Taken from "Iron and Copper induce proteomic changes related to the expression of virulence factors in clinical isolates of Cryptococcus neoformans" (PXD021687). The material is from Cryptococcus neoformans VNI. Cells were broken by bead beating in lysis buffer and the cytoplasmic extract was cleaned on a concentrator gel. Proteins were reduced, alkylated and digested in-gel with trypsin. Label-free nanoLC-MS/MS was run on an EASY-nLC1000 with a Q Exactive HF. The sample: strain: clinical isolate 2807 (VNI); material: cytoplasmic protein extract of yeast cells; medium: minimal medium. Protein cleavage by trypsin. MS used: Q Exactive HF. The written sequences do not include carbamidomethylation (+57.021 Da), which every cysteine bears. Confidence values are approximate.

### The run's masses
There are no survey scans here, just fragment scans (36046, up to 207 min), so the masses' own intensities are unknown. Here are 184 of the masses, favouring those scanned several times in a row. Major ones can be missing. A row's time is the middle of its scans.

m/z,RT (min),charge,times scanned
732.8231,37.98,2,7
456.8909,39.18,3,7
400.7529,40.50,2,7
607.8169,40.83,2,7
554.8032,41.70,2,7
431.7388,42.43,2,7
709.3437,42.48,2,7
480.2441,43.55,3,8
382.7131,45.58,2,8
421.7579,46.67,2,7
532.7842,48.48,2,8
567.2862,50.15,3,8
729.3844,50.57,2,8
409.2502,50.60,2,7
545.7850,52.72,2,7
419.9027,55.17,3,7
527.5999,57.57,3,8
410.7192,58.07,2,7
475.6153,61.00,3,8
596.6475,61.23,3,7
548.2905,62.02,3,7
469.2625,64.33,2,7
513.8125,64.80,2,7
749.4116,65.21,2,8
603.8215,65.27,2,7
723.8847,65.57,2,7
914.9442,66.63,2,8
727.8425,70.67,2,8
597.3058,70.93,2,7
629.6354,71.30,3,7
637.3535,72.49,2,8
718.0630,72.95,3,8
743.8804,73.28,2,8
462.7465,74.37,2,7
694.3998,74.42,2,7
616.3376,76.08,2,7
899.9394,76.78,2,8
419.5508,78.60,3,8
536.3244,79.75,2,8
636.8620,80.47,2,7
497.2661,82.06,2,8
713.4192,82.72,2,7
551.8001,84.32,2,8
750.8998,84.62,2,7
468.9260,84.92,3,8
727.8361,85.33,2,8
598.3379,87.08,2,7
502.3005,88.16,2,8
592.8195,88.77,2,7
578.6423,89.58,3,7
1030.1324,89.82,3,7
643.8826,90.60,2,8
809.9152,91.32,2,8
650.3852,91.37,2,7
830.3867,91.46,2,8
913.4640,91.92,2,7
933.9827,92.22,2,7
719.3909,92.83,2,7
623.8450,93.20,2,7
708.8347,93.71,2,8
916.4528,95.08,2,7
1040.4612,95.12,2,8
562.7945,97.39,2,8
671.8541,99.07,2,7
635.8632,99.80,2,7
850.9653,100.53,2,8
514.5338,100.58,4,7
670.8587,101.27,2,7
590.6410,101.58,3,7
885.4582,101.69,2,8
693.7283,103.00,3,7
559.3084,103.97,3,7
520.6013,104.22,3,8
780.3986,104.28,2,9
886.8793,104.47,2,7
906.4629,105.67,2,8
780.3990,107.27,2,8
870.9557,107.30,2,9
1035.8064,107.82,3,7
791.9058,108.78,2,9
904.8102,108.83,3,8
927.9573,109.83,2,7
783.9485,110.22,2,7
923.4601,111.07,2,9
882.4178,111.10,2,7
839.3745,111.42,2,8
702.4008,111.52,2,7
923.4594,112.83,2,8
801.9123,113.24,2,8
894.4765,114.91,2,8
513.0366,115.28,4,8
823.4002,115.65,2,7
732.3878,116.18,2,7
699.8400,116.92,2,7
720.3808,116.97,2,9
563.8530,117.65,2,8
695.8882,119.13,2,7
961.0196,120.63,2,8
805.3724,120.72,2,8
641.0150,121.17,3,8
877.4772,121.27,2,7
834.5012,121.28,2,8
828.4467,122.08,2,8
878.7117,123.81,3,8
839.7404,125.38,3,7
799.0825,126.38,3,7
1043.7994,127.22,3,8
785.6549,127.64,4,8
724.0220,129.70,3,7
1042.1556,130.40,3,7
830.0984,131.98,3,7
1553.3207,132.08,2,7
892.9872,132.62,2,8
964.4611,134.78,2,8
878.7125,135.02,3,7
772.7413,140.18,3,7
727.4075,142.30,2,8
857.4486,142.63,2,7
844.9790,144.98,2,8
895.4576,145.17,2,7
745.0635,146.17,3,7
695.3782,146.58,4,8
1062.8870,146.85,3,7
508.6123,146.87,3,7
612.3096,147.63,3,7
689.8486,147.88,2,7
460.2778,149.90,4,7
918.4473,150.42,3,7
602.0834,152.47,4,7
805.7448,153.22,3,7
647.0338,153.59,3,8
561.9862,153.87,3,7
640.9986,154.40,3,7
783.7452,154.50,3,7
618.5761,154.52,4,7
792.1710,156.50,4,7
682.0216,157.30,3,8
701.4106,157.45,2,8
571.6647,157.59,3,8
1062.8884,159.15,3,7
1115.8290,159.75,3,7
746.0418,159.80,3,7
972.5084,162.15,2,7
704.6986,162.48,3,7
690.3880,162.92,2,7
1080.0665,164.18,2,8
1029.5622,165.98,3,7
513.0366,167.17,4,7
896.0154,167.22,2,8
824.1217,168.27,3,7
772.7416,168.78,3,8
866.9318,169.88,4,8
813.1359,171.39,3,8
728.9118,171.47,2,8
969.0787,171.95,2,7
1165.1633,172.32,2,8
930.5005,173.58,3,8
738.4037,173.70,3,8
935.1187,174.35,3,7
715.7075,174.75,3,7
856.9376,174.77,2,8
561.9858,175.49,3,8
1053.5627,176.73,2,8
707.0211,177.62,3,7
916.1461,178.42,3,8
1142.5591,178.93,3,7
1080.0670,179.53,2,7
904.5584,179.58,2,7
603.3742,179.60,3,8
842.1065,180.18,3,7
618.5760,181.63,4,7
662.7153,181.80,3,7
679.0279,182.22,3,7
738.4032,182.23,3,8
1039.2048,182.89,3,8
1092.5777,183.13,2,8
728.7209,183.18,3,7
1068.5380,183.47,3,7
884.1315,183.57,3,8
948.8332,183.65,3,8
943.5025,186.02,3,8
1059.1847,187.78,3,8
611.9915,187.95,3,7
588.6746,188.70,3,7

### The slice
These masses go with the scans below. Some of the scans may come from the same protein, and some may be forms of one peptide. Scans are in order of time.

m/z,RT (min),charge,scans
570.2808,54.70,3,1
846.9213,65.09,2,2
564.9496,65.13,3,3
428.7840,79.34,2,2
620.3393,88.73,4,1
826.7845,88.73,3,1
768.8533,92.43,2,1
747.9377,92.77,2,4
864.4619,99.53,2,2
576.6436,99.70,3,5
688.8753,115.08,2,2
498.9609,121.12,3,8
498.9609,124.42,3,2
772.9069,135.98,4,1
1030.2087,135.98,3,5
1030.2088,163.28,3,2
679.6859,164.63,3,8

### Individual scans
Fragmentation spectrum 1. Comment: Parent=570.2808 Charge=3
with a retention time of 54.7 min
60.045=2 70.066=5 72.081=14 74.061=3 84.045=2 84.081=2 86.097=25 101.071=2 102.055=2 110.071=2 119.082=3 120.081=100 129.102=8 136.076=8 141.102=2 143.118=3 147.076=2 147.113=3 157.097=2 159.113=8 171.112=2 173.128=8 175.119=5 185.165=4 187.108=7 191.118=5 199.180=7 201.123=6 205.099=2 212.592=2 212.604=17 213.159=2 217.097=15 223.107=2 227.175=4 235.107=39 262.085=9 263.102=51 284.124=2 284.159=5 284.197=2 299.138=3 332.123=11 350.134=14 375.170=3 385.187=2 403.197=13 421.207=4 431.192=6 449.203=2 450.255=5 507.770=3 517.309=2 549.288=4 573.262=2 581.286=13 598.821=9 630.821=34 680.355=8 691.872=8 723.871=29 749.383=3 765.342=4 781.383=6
Ranking:
  FDSVVM(+15.99)DRPEGVSVR, 0.99
Protein: Glucose-6-phosphate 1-epimerase (CNAG_07559, J9VQU0)
Assignments:
Imm-S	60.045
Imm-P	70.066
Imm-V	72.081
Imm-E-H2O	84.045
Imm-E	102.055
Imm-F	120.081
int(GV-CO)	129.102
int(GV)	157.097
int(SV-CO)	159.113
y1	175.119
int(SV)	187.108
a2	235.107
b2	263.102
int(PEG)	284.124
b3-H2O	332.123
b3	350.134
a4	421.207
b4-H2O	431.192
b4	449.203
y8^2	450.255
y9^2	507.770
y5	517.309
y10-CH4SO^2	549.288
y10^2	581.286
y11-CH4SO^2	598.821
y11^2	630.821
y12^2	680.355
y13-CH4SO^2	691.872
y13^2	723.871
y14-CH4SO^2	749.383
y14^2	781.383

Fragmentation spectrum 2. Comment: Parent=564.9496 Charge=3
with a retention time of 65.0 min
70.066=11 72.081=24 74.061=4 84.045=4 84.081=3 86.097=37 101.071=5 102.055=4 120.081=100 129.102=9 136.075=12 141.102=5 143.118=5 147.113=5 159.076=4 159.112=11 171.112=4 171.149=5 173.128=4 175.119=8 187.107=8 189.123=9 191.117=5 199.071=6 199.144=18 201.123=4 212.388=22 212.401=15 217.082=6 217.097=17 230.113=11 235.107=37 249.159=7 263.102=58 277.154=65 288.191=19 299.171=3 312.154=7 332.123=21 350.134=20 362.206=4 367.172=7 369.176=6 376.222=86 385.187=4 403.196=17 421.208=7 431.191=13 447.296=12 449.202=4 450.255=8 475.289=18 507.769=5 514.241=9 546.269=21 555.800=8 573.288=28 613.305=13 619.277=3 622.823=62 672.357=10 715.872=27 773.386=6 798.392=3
Compared with scan 1, the neutral mass is about 15.99 Da lighter. Shared peaks include scan 1's b2, b3, b4, y1, y8^2 and y9^2. Moved by the same mass, divided by the ion's charge: scan 1's y10^2 to 573.288, y11^2 to 622.823, y12^2 to 672.357, y13^2 to 715.872, y14^2 to 773.386.
Ranking:
  FDSVVMDRPEGVSVR, 0.99
Protein: Glucose-6-phosphate 1-epimerase (CNAG_07559, J9VQU0)
Assignments:
Imm-P	70.066
Imm-V	72.081
Imm-E-H2O	84.045
Imm-E	102.055
Imm-F	120.081
int(SV-CO)	159.112
int(VV-CO)	171.149
y1	175.119
int(SV)	187.107
int(VV)	199.144
a2	235.107
b2	263.102
b3-H2O	332.123
b3	350.134
a4	421.208
b4-H2O	431.191
b4	449.202
y8^2	450.255
y9^2	507.769
y10^2	573.288
y11^2	622.823
y12^2	672.357
y13^2	715.872
y14^2	773.386

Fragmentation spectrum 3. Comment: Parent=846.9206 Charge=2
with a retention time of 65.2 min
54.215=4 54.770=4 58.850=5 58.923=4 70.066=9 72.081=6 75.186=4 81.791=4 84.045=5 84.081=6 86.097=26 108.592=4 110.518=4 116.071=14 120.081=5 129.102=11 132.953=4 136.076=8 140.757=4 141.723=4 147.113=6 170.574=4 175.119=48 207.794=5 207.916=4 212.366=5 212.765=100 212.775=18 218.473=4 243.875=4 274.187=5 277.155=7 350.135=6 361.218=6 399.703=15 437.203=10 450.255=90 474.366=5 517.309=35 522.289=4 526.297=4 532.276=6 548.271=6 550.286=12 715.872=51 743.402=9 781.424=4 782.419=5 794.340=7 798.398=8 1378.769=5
The same neutral mass as scan 2, in a different charge state and at about the same time. Recurring here: scan 2's b3, y1, y8^2 and y13^2.
Ranking:
  FDSVVMDRPEGVSVR, 0.99
Protein: Glucose-6-phosphate 1-epimerase (CNAG_07559, J9VQU0)
Assignments:
Imm-P	70.066
Imm-V	72.081
Imm-E-H2O	84.045
Imm-F	120.081
y1	175.119
y2	274.187
b3	350.135
y3	361.218
y8^2	450.255
y5	517.309
b5	548.271
y13^2	715.872
y7	743.402
b7	794.340

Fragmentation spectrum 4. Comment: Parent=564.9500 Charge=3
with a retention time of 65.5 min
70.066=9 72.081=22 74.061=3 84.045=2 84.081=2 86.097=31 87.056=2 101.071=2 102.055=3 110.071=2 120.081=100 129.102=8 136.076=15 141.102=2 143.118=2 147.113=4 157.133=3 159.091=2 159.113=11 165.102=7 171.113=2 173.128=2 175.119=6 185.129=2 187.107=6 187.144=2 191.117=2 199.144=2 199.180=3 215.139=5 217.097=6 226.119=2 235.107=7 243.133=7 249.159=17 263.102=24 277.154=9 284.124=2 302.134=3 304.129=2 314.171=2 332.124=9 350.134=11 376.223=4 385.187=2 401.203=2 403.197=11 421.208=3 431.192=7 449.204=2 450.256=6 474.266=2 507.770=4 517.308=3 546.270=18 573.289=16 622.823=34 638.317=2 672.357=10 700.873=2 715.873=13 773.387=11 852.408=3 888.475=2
The same precursor as scan 2. Recurring here: that scan's y1, y8^2, y9^2, y10^2, y11^2, y12^2, y13^2 and y14^2.
Ranking:
  FDSVVMDRPEGVSVR, 0.99
Protein: Glucose-6-phosphate 1-epimerase (CNAG_07559, J9VQU0)
Assignments:
Imm-P	70.066
Imm-V	72.081
Imm-E-H2O	84.045
Imm-E	102.055
Imm-F	120.081
int(SV-CO)	159.113
y1	175.119
int(SV)	187.107
int(VV)	199.144
a2	235.107
b2	263.102
int(PEG)	284.124
int(DSV)	302.134
b3-H2O	332.124
b3	350.134
int(DSVV)	401.203
a4	421.208
b4-H2O	431.192
b4	449.204
y8^2	450.256
y9^2	507.770
y5	517.308
y10^2	573.289
y11^2	622.823
y12^2	672.357
y13^2	715.873
y14^2	773.387

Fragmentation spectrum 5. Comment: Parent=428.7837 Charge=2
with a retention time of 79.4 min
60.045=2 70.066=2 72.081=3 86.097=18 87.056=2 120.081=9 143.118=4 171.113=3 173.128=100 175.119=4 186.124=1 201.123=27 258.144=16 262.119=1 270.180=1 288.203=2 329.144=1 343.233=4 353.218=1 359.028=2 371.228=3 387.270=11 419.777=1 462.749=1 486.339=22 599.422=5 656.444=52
Ranking:
  SLGLVVLR, 0.99
Protein: U6 snRNA-associated Sm-like protein LSm7 (CNAG_05241, J9VM47)
Assignments:
a1	60.045
Imm-V	72.081
Imm-L/I	86.097
int(LG-CO)	143.118
int(LG)	171.113
a2	173.128
y1	175.119
b2	201.123
b3	258.144
int(GLV)	270.180
y2	288.203
a4	343.233
b4-H2O	353.218
b4	371.228
y3	387.270
p-H2O^2	419.777
y4	486.339
y5	599.422
y6	656.444

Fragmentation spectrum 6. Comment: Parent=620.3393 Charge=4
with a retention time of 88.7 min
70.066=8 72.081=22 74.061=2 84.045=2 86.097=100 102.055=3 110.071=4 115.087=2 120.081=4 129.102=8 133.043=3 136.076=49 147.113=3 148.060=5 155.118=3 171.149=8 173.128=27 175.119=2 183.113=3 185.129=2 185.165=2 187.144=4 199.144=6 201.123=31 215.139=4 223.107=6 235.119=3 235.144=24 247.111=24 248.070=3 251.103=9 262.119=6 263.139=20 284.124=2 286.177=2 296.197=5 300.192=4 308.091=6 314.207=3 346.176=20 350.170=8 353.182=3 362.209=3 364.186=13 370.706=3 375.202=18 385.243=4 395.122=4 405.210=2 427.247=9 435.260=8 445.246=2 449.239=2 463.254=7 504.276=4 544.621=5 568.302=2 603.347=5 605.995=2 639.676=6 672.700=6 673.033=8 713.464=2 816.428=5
Ranking:
  LSYVVTLAPHQLSTDLHVVNSGK, 0.99
Protein: Glucose-6-phosphate 1-epimerase (CNAG_07559, J9VQU0)
Assignments:
Imm-P	70.066
Imm-V	72.081
y1^2	74.061
Imm-Q-NH3	84.045
Imm-L/I	86.097
Imm-H	110.071
y1-H2O	129.102
Imm-Y	136.076
y1	147.113
int(VV-CO)	171.149
a2	173.128
b2-H2O	183.113
int(LA)	185.129
int(TL-CO)	187.144
int(VV)	199.144
b2	201.123
int(TL)	215.139
int(SY-CO)	223.107
int(PH)	235.119
int(YV-CO)	235.144
int(SY)	251.103
int(YV)	263.139
int(TLA)	286.177
int(VTL-H2O)	296.197
int(VVT)	300.192
int(VTL)	314.207
b3-H2O	346.176
int(SYV)	350.170
int(YVV)	362.209
b3	364.186
y7^2	370.706
int(VTLA)	385.243
y4	405.210
y8^2	427.247
a4	435.260
b4-H2O	445.246
int(SYVV)	449.239
b4	463.254
y5	504.276
y15^3	544.621
y16^3	568.302
y6	603.347
y17^3	605.995
y18^3	639.676
y19^3	672.700
y19^3 13C	673.033
y15^2	816.428

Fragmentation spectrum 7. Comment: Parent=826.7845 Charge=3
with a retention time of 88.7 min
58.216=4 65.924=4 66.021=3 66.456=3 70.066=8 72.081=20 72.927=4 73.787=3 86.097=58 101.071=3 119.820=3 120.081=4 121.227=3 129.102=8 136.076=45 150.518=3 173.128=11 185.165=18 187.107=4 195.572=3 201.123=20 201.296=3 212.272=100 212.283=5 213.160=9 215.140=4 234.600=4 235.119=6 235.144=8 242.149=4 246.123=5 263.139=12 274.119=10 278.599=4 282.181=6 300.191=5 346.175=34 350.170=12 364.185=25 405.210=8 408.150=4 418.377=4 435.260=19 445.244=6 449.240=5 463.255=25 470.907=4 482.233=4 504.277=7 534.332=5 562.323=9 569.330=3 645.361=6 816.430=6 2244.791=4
Same neutral mass as scan 6, at another charge and at about the same time. Recurring here: that scan's b2, b3, b4, y4, y5 and y15^2.
Ranking:
  LSYVVTLAPHQLSTDLHVVNSGK, 0.90
Protein: Glucose-6-phosphate 1-epimerase (CNAG_07559, J9VQU0)
Assignments:
Imm-P	70.066
Imm-V	72.081
Imm-L/I	86.097
Imm-Q	101.071
y1-H2O	129.102
Imm-Y	136.076
a2	173.128
y2-NH3	187.107
b2	201.123
int(TL)	215.140
int(PH)	235.119
int(YV-CO)	235.144
int(QL)	242.149
int(YV)	263.139
int(LAP)	282.181
int(VVT)	300.191
b3-H2O	346.175
int(SYV)	350.170
b3	364.185
y4	405.210
a4	435.260
b4-H2O	445.244
int(SYVV)	449.240
b4	463.255
y5	504.277
a5	534.332
b5	562.323
b6-H2O	645.361
y15^2	816.430

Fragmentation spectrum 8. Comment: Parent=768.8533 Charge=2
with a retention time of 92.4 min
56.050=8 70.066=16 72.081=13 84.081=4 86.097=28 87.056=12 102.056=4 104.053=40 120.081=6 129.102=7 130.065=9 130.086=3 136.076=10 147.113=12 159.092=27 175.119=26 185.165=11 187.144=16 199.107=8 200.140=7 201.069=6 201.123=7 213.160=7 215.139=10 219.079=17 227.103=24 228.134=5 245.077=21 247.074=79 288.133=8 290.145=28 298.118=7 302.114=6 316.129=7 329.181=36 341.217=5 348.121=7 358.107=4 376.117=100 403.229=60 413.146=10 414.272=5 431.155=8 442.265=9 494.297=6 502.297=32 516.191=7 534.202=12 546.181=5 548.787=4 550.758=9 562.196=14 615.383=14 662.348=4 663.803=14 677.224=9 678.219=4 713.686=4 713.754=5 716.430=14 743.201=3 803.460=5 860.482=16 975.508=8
Ranking:
  MDEWDGSTLVIDR, 0.99
Protein: Glucose-6-phosphate 1-epimerase (CNAG_07559, J9VQU0)
Assignments:
Imm-V	72.081
Imm-L/I	86.097
Imm-E	102.056
Imm-M	104.053
Imm-W	159.092
y1	175.119
int(LV-CO)	185.165
int(TL-CO)	187.144
int(LV)	213.160
int(TL)	215.139
a2	219.079
int(DE)	245.077
b2	247.074
int(EW-CO)	288.133
y2	290.145
int(EW-H2O)	298.118
int(WD)	302.114
int(EW)	316.129
a3	348.121
b3-H2O	358.107
b3	376.117
y3	403.229
int(DEW-H2O)	413.146
int(DEW)	431.155
y4	502.297
a4	534.202
int(DEWD)	546.181
b4	562.196
y5	615.383
b5	677.224
y6	716.430
y7	803.460
y8	860.482
y9	975.508

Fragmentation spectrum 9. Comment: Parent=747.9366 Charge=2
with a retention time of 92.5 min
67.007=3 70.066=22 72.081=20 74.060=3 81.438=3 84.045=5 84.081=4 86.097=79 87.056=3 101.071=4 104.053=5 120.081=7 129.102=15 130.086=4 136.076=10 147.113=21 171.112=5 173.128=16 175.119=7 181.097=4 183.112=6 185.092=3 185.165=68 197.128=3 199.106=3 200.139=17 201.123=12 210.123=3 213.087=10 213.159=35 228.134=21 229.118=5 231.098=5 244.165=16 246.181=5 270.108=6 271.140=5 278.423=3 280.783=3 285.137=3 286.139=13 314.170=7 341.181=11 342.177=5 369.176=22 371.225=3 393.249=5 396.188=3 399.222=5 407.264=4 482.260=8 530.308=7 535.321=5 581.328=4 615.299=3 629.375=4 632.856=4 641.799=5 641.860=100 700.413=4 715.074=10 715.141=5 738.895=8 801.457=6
Ranking:
  VIPDGVLTAVHFVK, 0.99
Protein: Immunoreactive mannoprotein MP88 (CNAG_00776, J9VF18)
Assignments:
Imm-P	70.066
Imm-V	72.081
Imm-T	74.060
Imm-K-NH3	84.081
Imm-L/I	86.097
Imm-F	120.081
y1-H2O	129.102
y1-NH3	130.086
y1	147.113
int(AV)	171.112
int(PD-CO)	185.092
a2	185.165
int(PD)	213.087
b2	213.159
y2	246.181
int(PDG)	270.108
int(PDGV)	369.176
y3	393.249
b5	482.260
y4	530.308
b6	581.328
y5	629.375
y12-H2O^2	632.856
y12^2	641.860
y6	700.413
y7	801.457

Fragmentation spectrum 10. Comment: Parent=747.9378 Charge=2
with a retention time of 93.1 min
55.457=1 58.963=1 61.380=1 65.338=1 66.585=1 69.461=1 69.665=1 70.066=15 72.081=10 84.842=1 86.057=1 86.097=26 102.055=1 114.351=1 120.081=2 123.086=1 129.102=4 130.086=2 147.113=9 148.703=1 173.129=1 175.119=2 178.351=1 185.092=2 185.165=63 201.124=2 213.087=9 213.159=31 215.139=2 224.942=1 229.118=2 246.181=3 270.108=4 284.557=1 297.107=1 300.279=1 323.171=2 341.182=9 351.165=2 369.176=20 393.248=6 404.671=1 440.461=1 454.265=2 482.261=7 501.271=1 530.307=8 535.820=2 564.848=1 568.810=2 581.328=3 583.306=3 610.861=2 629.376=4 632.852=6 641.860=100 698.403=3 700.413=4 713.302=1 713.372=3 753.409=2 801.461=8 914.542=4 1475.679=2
The same precursor as scan 9. Recurring here: that scan's y1, y2, y3, y4, y5, y6, y7 and y12^2.
Ranking:
  VIPDGVLTAVHFVK, 0.99
Protein: Immunoreactive mannoprotein MP88 (CNAG_00776, J9VF18)
Assignments:
Imm-P	70.066
Imm-V	72.081
Imm-L/I	86.097
Imm-F	120.081
y1-H2O	129.102
y1-NH3	130.086
y1	147.113
int(PD-CO)	185.092
a2	185.165
int(PD)	213.087
b2	213.159
int(LT)	215.139
y2	246.181
int(PDG)	270.108
int(PDGV)	369.176
y3	393.248
a5	454.265
b5	482.261
y4	530.307
y10^2	535.820
b6	581.328
int(PDGVLT)	583.306
y5	629.376
y12-H2O^2	632.852
y12^2	641.860
y13^2	698.403
y6	700.413
y7	801.461
y8	914.542

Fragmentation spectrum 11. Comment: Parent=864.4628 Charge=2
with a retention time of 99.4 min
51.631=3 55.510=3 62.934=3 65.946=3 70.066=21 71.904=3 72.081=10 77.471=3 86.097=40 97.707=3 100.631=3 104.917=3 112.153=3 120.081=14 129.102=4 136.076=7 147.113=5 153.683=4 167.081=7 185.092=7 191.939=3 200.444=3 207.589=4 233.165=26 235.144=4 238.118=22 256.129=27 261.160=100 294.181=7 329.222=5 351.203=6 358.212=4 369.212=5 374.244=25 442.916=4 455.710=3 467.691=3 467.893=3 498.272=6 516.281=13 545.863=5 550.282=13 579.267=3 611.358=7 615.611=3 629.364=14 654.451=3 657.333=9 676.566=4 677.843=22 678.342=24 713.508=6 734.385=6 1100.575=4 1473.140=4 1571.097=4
Ranking:
  FLLPSAPPTFPHEFK, 0.90
Protein: Glucose-6-phosphate 1-epimerase (CNAG_07559, J9VQU0)
Assignments:
Imm-P	70.066
Imm-L/I	86.097
Imm-F	120.081
y1-H2O	129.102
y1	147.113
int(PS-H2O)	167.081
int(PS)	185.092
a2	233.165
int(PSA-H2O)	238.118
int(PSA)	256.129
b2	261.160
y2	294.181
int(LPSA)	369.212
b3	374.244
y9^2	550.282
b6-H2O	611.358
b6	629.364
y5	657.333
y12^2	677.843
y12^2 13C	678.342
y13^2	734.385

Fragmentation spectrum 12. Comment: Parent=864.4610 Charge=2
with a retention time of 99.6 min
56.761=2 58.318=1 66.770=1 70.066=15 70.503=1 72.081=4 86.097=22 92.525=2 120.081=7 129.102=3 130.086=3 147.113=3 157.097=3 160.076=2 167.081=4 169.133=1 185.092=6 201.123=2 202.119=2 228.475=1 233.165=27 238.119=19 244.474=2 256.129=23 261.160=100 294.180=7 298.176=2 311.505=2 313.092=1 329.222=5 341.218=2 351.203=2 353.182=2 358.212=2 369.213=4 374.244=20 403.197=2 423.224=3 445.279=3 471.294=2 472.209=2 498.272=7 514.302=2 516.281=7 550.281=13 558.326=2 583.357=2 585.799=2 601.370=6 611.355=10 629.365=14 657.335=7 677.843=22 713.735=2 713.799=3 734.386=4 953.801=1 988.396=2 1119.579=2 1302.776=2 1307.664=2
Same precursor as scan 11 and at about the same time. Recurring here: scan 11's b3, b6, y1, y2, y5, y9^2, y12^2 and y13^2.
Ranking:
  FLLPSAPPTFPHEFK, 0.99
Protein: Glucose-6-phosphate 1-epimerase (CNAG_07559, J9VQU0)
Assignments:
Imm-P	70.066
Imm-L/I	86.097
Imm-F	120.081
y1-H2O	129.102
y1-NH3	130.086
y1	147.113
int(PS-CO)	157.097
int(PS-H2O)	167.081
int(PS)	185.092
a2	233.165
int(PSA-H2O)	238.119
int(PSA)	256.129
b2	261.160
y2	294.180
int(LPS)	298.176
int(PSAP)	353.182
int(LPSA)	369.213
b3	374.244
y3	423.224
b4	471.294
y9^2	550.281
b5	558.326
y10^2	585.799
a6	601.370
b6-H2O	611.355
b6	629.365
y5	657.335
y12^2	677.843
y13^2	734.386

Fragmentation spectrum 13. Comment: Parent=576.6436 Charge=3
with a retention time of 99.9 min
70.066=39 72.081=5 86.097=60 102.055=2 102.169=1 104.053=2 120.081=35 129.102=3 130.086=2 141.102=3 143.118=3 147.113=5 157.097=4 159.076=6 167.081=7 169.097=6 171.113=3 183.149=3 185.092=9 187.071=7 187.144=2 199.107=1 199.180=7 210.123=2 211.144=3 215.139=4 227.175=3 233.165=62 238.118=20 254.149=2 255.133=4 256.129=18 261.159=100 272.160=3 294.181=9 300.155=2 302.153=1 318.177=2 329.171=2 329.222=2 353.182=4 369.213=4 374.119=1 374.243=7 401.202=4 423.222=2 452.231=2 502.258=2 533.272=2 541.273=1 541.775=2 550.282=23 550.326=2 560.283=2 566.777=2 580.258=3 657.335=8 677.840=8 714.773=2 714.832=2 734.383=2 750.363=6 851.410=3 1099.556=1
The same neutral mass as scan 12, at another charge and at about the same time. The peaks in common include scan 12's b3, y1, y2, y3, y5, y9^2, y12^2 and y13^2.
Ranking:
  FLLPSAPPTFPHEFK, 0.99
Protein: Glucose-6-phosphate 1-epimerase (CNAG_07559, J9VQU0)
Assignments:
Imm-P	70.066
Imm-L/I	86.097
Imm-E	102.055
Imm-F	120.081
y1-H2O	129.102
y1-NH3	130.086
int(AP-CO)	141.102
y1	147.113
int(PS-CO)	157.097
int(SA)	159.076
int(PS-H2O)	167.081
int(AP)	169.097
int(PT-CO)	171.113
int(LP-CO)	183.149
int(PS)	185.092
int(PT)	199.107
int(LL-CO)	199.180
int(LP)	211.144
int(LL)	227.175
a2	233.165
int(PSA-H2O)	238.118
int(PSA)	256.129
b2	261.159
y2	294.181
y5^2	329.171
int(PSAP)	353.182
int(LPSA)	369.213
b3	374.243
y3	423.222
y12^3	452.231
y9-H2O^2	541.273
y9^2	550.282
y4	560.283
y5	657.335
y12^2	677.840
y13^2	734.383
y9	1099.556

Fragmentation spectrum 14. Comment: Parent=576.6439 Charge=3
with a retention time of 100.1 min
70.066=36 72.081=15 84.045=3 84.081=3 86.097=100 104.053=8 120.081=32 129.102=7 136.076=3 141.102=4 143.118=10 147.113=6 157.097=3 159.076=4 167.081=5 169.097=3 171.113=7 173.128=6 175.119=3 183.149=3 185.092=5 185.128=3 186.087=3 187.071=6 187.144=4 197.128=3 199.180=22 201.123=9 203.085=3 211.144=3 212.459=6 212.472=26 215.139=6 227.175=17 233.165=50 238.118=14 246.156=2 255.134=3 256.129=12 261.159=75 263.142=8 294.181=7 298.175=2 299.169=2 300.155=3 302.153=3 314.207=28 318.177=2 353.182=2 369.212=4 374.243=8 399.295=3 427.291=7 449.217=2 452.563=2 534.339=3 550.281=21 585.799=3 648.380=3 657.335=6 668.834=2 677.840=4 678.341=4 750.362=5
Same precursor as scan 13 and at about the same time. The peaks in common include scan 13's b2, b3, y1, y2, y5, y9^2 and y12^2.
Ranking:
  FLLPSAPPTFPHEFK, 0.99
Protein: Glucose-6-phosphate 1-epimerase (CNAG_07559, J9VQU0)
Assignments:
Imm-P	70.066
Imm-E-H2O	84.045
Imm-K-NH3	84.081
Imm-L/I	86.097
Imm-F	120.081
y1-H2O	129.102
int(AP-CO)	141.102
y1	147.113
int(PS-CO)	157.097
int(SA)	159.076
int(PS-H2O)	167.081
int(AP)	169.097
int(LP-CO)	183.149
int(PS)	185.092
int(LL-CO)	199.180
int(LP)	211.144
int(LL)	227.175
a2	233.165
int(PSA-H2O)	238.118
int(PSA)	256.129
b2	261.159
y2	294.181
int(LPS)	298.175
int(PSAP)	353.182
int(LPSA)	369.212
b3	374.243
y9^2	550.281
y10^2	585.799
y5	657.335
y12-H2O^2	668.834
y12^2	677.840
y12^2 13C	678.341

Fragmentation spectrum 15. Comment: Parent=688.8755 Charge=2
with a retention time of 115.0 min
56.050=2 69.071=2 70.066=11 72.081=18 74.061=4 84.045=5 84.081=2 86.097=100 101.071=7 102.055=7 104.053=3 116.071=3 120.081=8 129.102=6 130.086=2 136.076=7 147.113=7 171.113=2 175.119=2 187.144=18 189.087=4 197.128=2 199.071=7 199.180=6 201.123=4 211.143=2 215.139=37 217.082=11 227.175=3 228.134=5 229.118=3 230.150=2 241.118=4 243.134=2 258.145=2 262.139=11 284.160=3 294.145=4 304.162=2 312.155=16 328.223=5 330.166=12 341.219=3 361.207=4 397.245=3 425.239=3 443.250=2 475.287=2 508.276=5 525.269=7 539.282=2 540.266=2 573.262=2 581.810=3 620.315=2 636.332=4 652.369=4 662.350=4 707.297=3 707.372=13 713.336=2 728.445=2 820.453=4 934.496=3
Ranking:
  ESILNLAQFVDK, 0.99
Protein: U6 snRNA-associated Sm-like protein LSm7 (CNAG_05241, J9VM47)
Assignments:
Imm-V	72.081
Imm-E-H2O	84.045
Imm-K-NH3	84.081
Imm-L/I	86.097
Imm-Q	101.071
a1	102.055
Imm-F	120.081
y1-H2O	129.102
y1-NH3	130.086
y1	147.113
a2	189.087
b2-H2O	199.071
int(IL-CO)	199.180
int(SI)	201.123
b2	217.082
int(IL)	227.175
int(LN)	228.134
y2	262.139
b3-H2O	312.155
b3	330.166
int(ILN)	341.219
y3	361.207
b4-H2O	425.239
b4	443.250
y4	508.276
b5-H2O	539.282
b5-NH3	540.266
y5	636.332
b6-H2O	652.369
y6	707.372
y7	820.453
y8	934.496

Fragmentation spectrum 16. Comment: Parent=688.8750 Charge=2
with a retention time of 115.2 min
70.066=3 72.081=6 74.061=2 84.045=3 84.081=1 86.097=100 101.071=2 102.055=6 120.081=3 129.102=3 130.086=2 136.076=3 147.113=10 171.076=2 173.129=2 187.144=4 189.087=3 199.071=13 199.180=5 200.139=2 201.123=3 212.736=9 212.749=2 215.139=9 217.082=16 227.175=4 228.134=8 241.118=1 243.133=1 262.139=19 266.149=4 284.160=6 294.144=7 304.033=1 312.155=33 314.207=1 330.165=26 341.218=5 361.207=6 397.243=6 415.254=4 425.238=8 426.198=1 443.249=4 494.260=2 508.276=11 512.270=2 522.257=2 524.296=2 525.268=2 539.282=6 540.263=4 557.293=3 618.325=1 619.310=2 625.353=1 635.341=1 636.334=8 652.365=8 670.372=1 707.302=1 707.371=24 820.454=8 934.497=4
The same precursor as scan 15 and at about the same time. Recurring here: that scan's y1, y2, y3, y4, y5, y6, y7 and y8.
Ranking:
  ESILNLAQFVDK, 0.99
Protein: U6 snRNA-associated Sm-like protein LSm7 (CNAG_05241, J9VM47)
Assignments:
Imm-V	72.081
Imm-E-H2O	84.045
Imm-K-NH3	84.081
Imm-L/I	86.097
Imm-Q	101.071
a1	102.055
Imm-F	120.081
y1-H2O	129.102
y1-NH3	130.086
y1	147.113
int(SI-CO)	173.129
a2	189.087
b2-H2O	199.071
int(IL-CO)	199.180
int(LN-CO)	200.139
int(SI)	201.123
b2	217.082
int(IL)	227.175
int(LN)	228.134
y2	262.139
b3-H2O	312.155
int(SIL)	314.207
b3	330.165
int(ILN)	341.218
y3	361.207
a4	415.254
b4-H2O	425.238
b4	443.249
y4	508.276
y9^2	524.296
b5-H2O	539.282
b5-NH3	540.263
b5	557.293
y5-H2O	618.325
y5-NH3	619.310
y5	636.334
b6-H2O	652.365
b6	670.372
y6	707.371
y7	820.454
y8	934.497

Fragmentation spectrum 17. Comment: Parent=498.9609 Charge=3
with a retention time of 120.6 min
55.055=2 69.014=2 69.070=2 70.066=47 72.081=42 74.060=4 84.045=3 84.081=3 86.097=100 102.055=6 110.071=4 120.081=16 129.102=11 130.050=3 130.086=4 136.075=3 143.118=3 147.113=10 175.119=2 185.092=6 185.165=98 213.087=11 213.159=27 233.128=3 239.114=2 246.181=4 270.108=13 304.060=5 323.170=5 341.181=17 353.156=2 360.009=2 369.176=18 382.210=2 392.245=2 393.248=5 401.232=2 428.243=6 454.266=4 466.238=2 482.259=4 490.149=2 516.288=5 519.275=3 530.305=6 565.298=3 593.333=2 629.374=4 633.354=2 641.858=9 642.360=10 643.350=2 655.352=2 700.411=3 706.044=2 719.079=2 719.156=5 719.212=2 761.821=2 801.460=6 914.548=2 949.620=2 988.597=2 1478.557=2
The same neutral mass as scan 10, in a different charge state, but 28 min later. Shared peaks include scan 10's y2, y3, y4, y5, y6, y7, y8 and y12^2.
Ranking:
  VIPDGVLTAVHFVK, 0.99
Protein: Immunoreactive mannoprotein MP88 (CNAG_00776, J9VF18)
Assignments:
Imm-P	70.066
Imm-V	72.081
y1^2	74.060
Imm-K-NH3	84.081
Imm-L/I	86.097
Imm-H	110.071
Imm-F	120.081
y1-H2O	129.102
y1-NH3	130.086
y1	147.113
int(PD-CO)	185.092
a2	185.165
int(PD)	213.087
b2	213.159
y2	246.181
int(PDG)	270.108
int(PDGV)	369.176
y3	393.248
y7^2	401.232
y12^3	428.243
a5	454.266
b5	482.259
y4	530.305
y11^2	593.333
y5	629.374
y12^2	641.858
y12^2 13C	642.360
y6	700.411
y7	801.460
y8	914.548

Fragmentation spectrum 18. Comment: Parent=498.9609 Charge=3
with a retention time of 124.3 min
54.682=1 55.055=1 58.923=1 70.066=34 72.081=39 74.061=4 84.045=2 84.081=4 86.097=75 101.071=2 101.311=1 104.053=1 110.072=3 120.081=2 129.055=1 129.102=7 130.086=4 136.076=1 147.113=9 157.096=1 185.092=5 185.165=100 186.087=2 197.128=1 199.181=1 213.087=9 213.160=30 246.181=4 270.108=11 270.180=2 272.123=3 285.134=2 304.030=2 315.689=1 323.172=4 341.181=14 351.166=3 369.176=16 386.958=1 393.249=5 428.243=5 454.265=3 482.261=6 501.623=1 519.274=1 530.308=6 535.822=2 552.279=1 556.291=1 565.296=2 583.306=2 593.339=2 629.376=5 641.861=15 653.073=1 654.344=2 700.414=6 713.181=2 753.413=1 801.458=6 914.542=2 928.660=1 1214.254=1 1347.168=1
Same precursor as scan 17, but 4 min later. Recurring here: that scan's y4, y5, y6, y7, y8, y11^2, y12^2 and y12^3.
Ranking:
  VIPDGVLTAVHFVK, 0.99
Protein: Immunoreactive mannoprotein MP88 (CNAG_00776, J9VF18)
Assignments:
Imm-P	70.066
Imm-V	72.081
y1^2	74.061
Imm-K-NH3	84.081
Imm-L/I	86.097
Imm-H	110.072
Imm-F	120.081
y1-H2O	129.102
y1-NH3	130.086
y1	147.113
int(GV)	157.096
int(PD-CO)	185.092
a2	185.165
y3^2	197.128
int(PD)	213.087
b2	213.160
y2	246.181
int(PDG)	270.108
int(GVL)	270.180
int(DGV)	272.123
int(HF)	285.134
int(PDGV)	369.176
y3	393.249
y12^3	428.243
a5	454.265
b5	482.261
y4	530.308
y10^2	535.822
int(PDGVLT)	583.306
y11^2	593.339
y5	629.376
y12^2	641.861
y6	700.414
y7	801.458
y8	914.542

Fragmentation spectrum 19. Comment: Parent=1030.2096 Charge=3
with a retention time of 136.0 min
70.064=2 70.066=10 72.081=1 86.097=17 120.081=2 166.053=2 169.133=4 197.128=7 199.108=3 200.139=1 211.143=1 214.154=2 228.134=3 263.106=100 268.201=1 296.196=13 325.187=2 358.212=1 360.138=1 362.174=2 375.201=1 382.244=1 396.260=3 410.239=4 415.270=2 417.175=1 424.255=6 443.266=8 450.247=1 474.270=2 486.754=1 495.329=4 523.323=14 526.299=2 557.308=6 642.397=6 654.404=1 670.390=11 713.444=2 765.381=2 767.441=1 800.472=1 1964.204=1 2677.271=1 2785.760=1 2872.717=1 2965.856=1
Ranking:
  GGIPVVFPIFGPPPPSPPEYASLGQHGFAR, 0.90
Protein: Glucose-6-phosphate 1-epimerase (CNAG_07559, J9VQU0)
Assignments:
Imm-P	70.066
Imm-V	72.081
Imm-L/I	86.097
Imm-F	120.081
a3	200.139
b3	228.134
int(PVV)	296.196
b4	325.187
int(FPI)	358.212
a5	396.260
b5	424.255
int(PVVF)	443.266
y4	450.247
y9^2	486.754
a6	495.329
b6	523.323
a7	642.397
b7	670.390
y14^2	765.381
b8	767.441

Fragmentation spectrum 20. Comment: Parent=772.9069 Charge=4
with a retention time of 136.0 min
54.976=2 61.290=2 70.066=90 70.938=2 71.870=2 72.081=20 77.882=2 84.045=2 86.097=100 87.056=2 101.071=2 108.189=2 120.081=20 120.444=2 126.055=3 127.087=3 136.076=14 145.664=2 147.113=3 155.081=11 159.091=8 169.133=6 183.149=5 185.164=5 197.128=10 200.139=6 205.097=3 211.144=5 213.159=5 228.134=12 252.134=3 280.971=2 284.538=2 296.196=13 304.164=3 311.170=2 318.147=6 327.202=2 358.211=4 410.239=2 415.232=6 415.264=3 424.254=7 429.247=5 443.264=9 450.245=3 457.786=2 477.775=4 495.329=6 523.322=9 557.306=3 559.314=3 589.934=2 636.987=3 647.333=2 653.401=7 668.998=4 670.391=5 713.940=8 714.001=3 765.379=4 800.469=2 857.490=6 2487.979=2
Same neutral mass as scan 19, at another charge and at about the same time. Shared peaks include that scan's b3, b5, b6, b7, y4 and y14^2.
Ranking:
  GGIPVVFPIFGPPPPSPPEYASLGQHGFAR, 0.60
Protein: Glucose-6-phosphate 1-epimerase (CNAG_07559, J9VQU0), if the peptide is right
Assignments:
Imm-P	70.066
Imm-V	72.081
Imm-E-H2O	84.045
Imm-L/I	86.097
a2	87.056
Imm-Q	101.071
Imm-F	120.081
int(GP-CO)	127.087
Imm-Y	136.076
int(GP)	155.081
int(PV-CO)	169.133
int(IP-CO)	183.149
int(PV)	197.128
a3	200.139
int(FG)	205.097
int(IP)	211.144
b3	228.134
int(GPP)	252.134
int(PVV)	296.196
int(FPI)	358.211
int(PIFG)	415.232
b5	424.254
int(PVVF)	443.264
y4	450.245
a6	495.329
b6	523.322
int(PVVFPI)	653.401
y19^3	668.998
b7	670.391
y14^2	765.379

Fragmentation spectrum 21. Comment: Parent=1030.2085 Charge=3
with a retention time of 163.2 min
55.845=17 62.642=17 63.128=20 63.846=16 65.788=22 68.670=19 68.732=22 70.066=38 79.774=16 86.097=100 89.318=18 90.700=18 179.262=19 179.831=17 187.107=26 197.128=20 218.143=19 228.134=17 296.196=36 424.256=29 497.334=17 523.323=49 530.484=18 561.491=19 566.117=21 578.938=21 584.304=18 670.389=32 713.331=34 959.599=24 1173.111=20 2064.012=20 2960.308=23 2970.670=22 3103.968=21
Same precursor as scan 19, but 27 min later. The peaks in common include scan 19's b3, b5, b6 and b7.
Ranking:
  GGIPVVFPIFGPPPPSPPEYASLGQHGFAR, 0.60
Protein: Glucose-6-phosphate 1-epimerase (CNAG_07559, J9VQU0), if the peptide is right
Assignments:
Imm-P	70.066
Imm-L/I	86.097
b3	228.134
int(PVV)	296.196
b5	424.256
b6	523.323
b7	670.389

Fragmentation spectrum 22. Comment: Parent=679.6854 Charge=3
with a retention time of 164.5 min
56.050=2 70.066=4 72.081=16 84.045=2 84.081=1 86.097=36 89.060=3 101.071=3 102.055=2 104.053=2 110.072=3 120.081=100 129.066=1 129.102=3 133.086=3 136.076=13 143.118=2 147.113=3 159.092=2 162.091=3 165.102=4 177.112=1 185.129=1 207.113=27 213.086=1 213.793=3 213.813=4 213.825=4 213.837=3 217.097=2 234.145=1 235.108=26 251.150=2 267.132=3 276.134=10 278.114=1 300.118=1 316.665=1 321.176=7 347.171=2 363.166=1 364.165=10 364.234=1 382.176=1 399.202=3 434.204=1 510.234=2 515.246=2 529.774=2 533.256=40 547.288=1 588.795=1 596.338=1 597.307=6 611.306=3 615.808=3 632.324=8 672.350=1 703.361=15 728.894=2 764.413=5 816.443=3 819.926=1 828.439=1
Ranking:
  FSFQALLHNYLAVPDSSK, 0.99
Protein: Glucose-6-phosphate 1-epimerase (CNAG_07559, J9VQU0)
Assignments:
Imm-P	70.066
Imm-V	72.081
Imm-Q-NH3	84.045
Imm-K-NH3	84.081
Imm-L/I	86.097
Imm-Q	101.071
Imm-H	110.072
Imm-F	120.081
y1-H2O	129.102
Imm-Y	136.076
y1	147.113
int(AL)	185.129
a2	207.113
int(PD)	213.086
b2-H2O	217.097
y2	234.145
b2	235.108
int(LH)	251.150
y5^2	267.132
int(FQ)	276.134
int(NY)	278.114
int(PDS)	300.118
y6^2	316.665
y3	321.176
int(FQA)	347.171
int(SFQ)	363.166
b3-H2O	364.165
int(LLH)	364.234
b3	382.176
int(SFQA)	434.204
b4	510.234
y5-H2O	515.246
b9^2	529.774
y5	533.256
b10^2	611.306
y11^2	615.808
y6	632.324
y12^2	672.350
y7	703.361
y13^2	728.894
y14^2	764.413
y8	816.443
y15-NH3^2	819.926
y15^2	828.439

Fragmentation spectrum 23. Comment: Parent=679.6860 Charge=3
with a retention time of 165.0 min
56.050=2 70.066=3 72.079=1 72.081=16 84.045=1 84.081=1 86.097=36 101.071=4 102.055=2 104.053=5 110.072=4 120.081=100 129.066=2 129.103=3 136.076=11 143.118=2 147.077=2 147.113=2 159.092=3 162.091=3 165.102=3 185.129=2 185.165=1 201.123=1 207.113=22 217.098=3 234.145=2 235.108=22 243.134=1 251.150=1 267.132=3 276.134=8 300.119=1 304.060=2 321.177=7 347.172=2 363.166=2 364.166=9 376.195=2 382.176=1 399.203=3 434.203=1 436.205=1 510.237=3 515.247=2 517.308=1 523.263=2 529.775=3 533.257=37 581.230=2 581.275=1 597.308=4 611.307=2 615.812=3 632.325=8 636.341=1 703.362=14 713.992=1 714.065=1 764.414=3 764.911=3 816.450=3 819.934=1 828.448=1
Same precursor as scan 22 and at about the same time. Recurring here: scan 22's y5, y5^2, y6, y7, y8, y11^2, y14^2 and y15^2.
Ranking:
  FSFQALLHNYLAVPDSSK, 0.99
Protein: Glucose-6-phosphate 1-epimerase (CNAG_07559, J9VQU0)
Assignments:
Imm-P	70.066
Imm-V	72.081
Imm-Q-NH3	84.045
Imm-K-NH3	84.081
Imm-L/I	86.097
Imm-Q	101.071
Imm-H	110.072
Imm-F	120.081
y1-H2O	129.103
Imm-Y	136.076
y1	147.113
int(AL)	185.129
a2	207.113
b2-H2O	217.098
y2	234.145
b2	235.108
int(LH)	251.150
y5^2	267.132
int(FQ)	276.134
int(PDS)	300.119
y3	321.177
int(FQA)	347.172
int(SFQ)	363.166
b3-H2O	364.166
b3	382.176
int(SFQA)	434.203
y4	436.205
b4	510.237
y5-H2O	515.247
b9^2	529.775
y5	533.257
b5	581.275
b10^2	611.307
y11^2	615.812
y6	632.325
y7	703.362
y14^2	764.414
y14^2 13C	764.911
y8	816.450
y15-NH3^2	819.934
y15^2	828.448

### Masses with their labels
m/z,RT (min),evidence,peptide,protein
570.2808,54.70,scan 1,FDSVVM(+15.99)DRPEGVSVR,Glucose-6-phosphate 1-epimerase (J9VQU0)
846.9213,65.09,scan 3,FDSVVMDRPEGVSVR,Glucose-6-phosphate 1-epimerase (J9VQU0)
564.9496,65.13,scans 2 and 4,FDSVVMDRPEGVSVR,Glucose-6-phosphate 1-epimerase (J9VQU0)
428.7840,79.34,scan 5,SLGLVVLR,U6 snRNA-associated Sm-like protein LSm7 (J9VM47)
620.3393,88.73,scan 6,LSYVVTLAPHQLSTDLHVVNSGK,Glucose-6-phosphate 1-epimerase (J9VQU0)
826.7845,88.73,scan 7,LSYVVTLAPHQLSTDLHVVNSGK,Glucose-6-phosphate 1-epimerase (J9VQU0)
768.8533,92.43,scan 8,MDEWDGSTLVIDR,Glucose-6-phosphate 1-epimerase (J9VQU0)
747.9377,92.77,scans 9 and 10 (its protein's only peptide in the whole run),VIPDGVLTAVHFVK,Immunoreactive mannoprotein MP88 (J9VF18) (rests on one peptide)
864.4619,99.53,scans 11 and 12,FLLPSAPPTFPHEFK,Glucose-6-phosphate 1-epimerase (J9VQU0)
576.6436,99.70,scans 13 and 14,FLLPSAPPTFPHEFK,Glucose-6-phosphate 1-epimerase (J9VQU0)
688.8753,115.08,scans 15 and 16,ESILNLAQFVDK,U6 snRNA-associated Sm-like protein LSm7 (J9VM47)
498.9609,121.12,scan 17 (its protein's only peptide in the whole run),VIPDGVLTAVHFVK,Immunoreactive mannoprotein MP88 (J9VF18) (rests on one peptide)
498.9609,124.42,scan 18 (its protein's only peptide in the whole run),VIPDGVLTAVHFVK,Immunoreactive mannoprotein MP88 (J9VF18) (rests on one peptide)
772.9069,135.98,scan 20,GGIPVVFPIFGPPPPSPPEYASLGQHGFAR (uncertain),"Glucose-6-phosphate 1-epimerase (J9VQU0), if the peptide is right"
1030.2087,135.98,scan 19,GGIPVVFPIFGPPPPSPPEYASLGQHGFAR,Glucose-6-phosphate 1-epimerase (J9VQU0)
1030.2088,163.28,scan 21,GGIPVVFPIFGPPPPSPPEYASLGQHGFAR (uncertain),"Glucose-6-phosphate 1-epimerase (J9VQU0), if the peptide is right"
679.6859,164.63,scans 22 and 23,FSFQALLHNYLAVPDSSK,Glucose-6-phosphate 1-epimerase (J9VQU0)

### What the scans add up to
- Scans 1, 2, 3, 4, 6, 7, 8, 11, 12, 13, 14, 19, 22 and 23: 6 peptides of Glucose-6-phosphate 1-epimerase (CNAG_07559, J9VQU0). These scans cover residues 56-85, 91-143, 146-163 and 184-196 of its 283 residues. Scans 20 and 21 may belong here too.
- Scans 5, 15 and 16: 2 peptides of U6 snRNA-associated Sm-like protein LSm7 (CNAG_05241, J9VM47). These scans cover residues 24-35 and 77-84 of its 106 residues.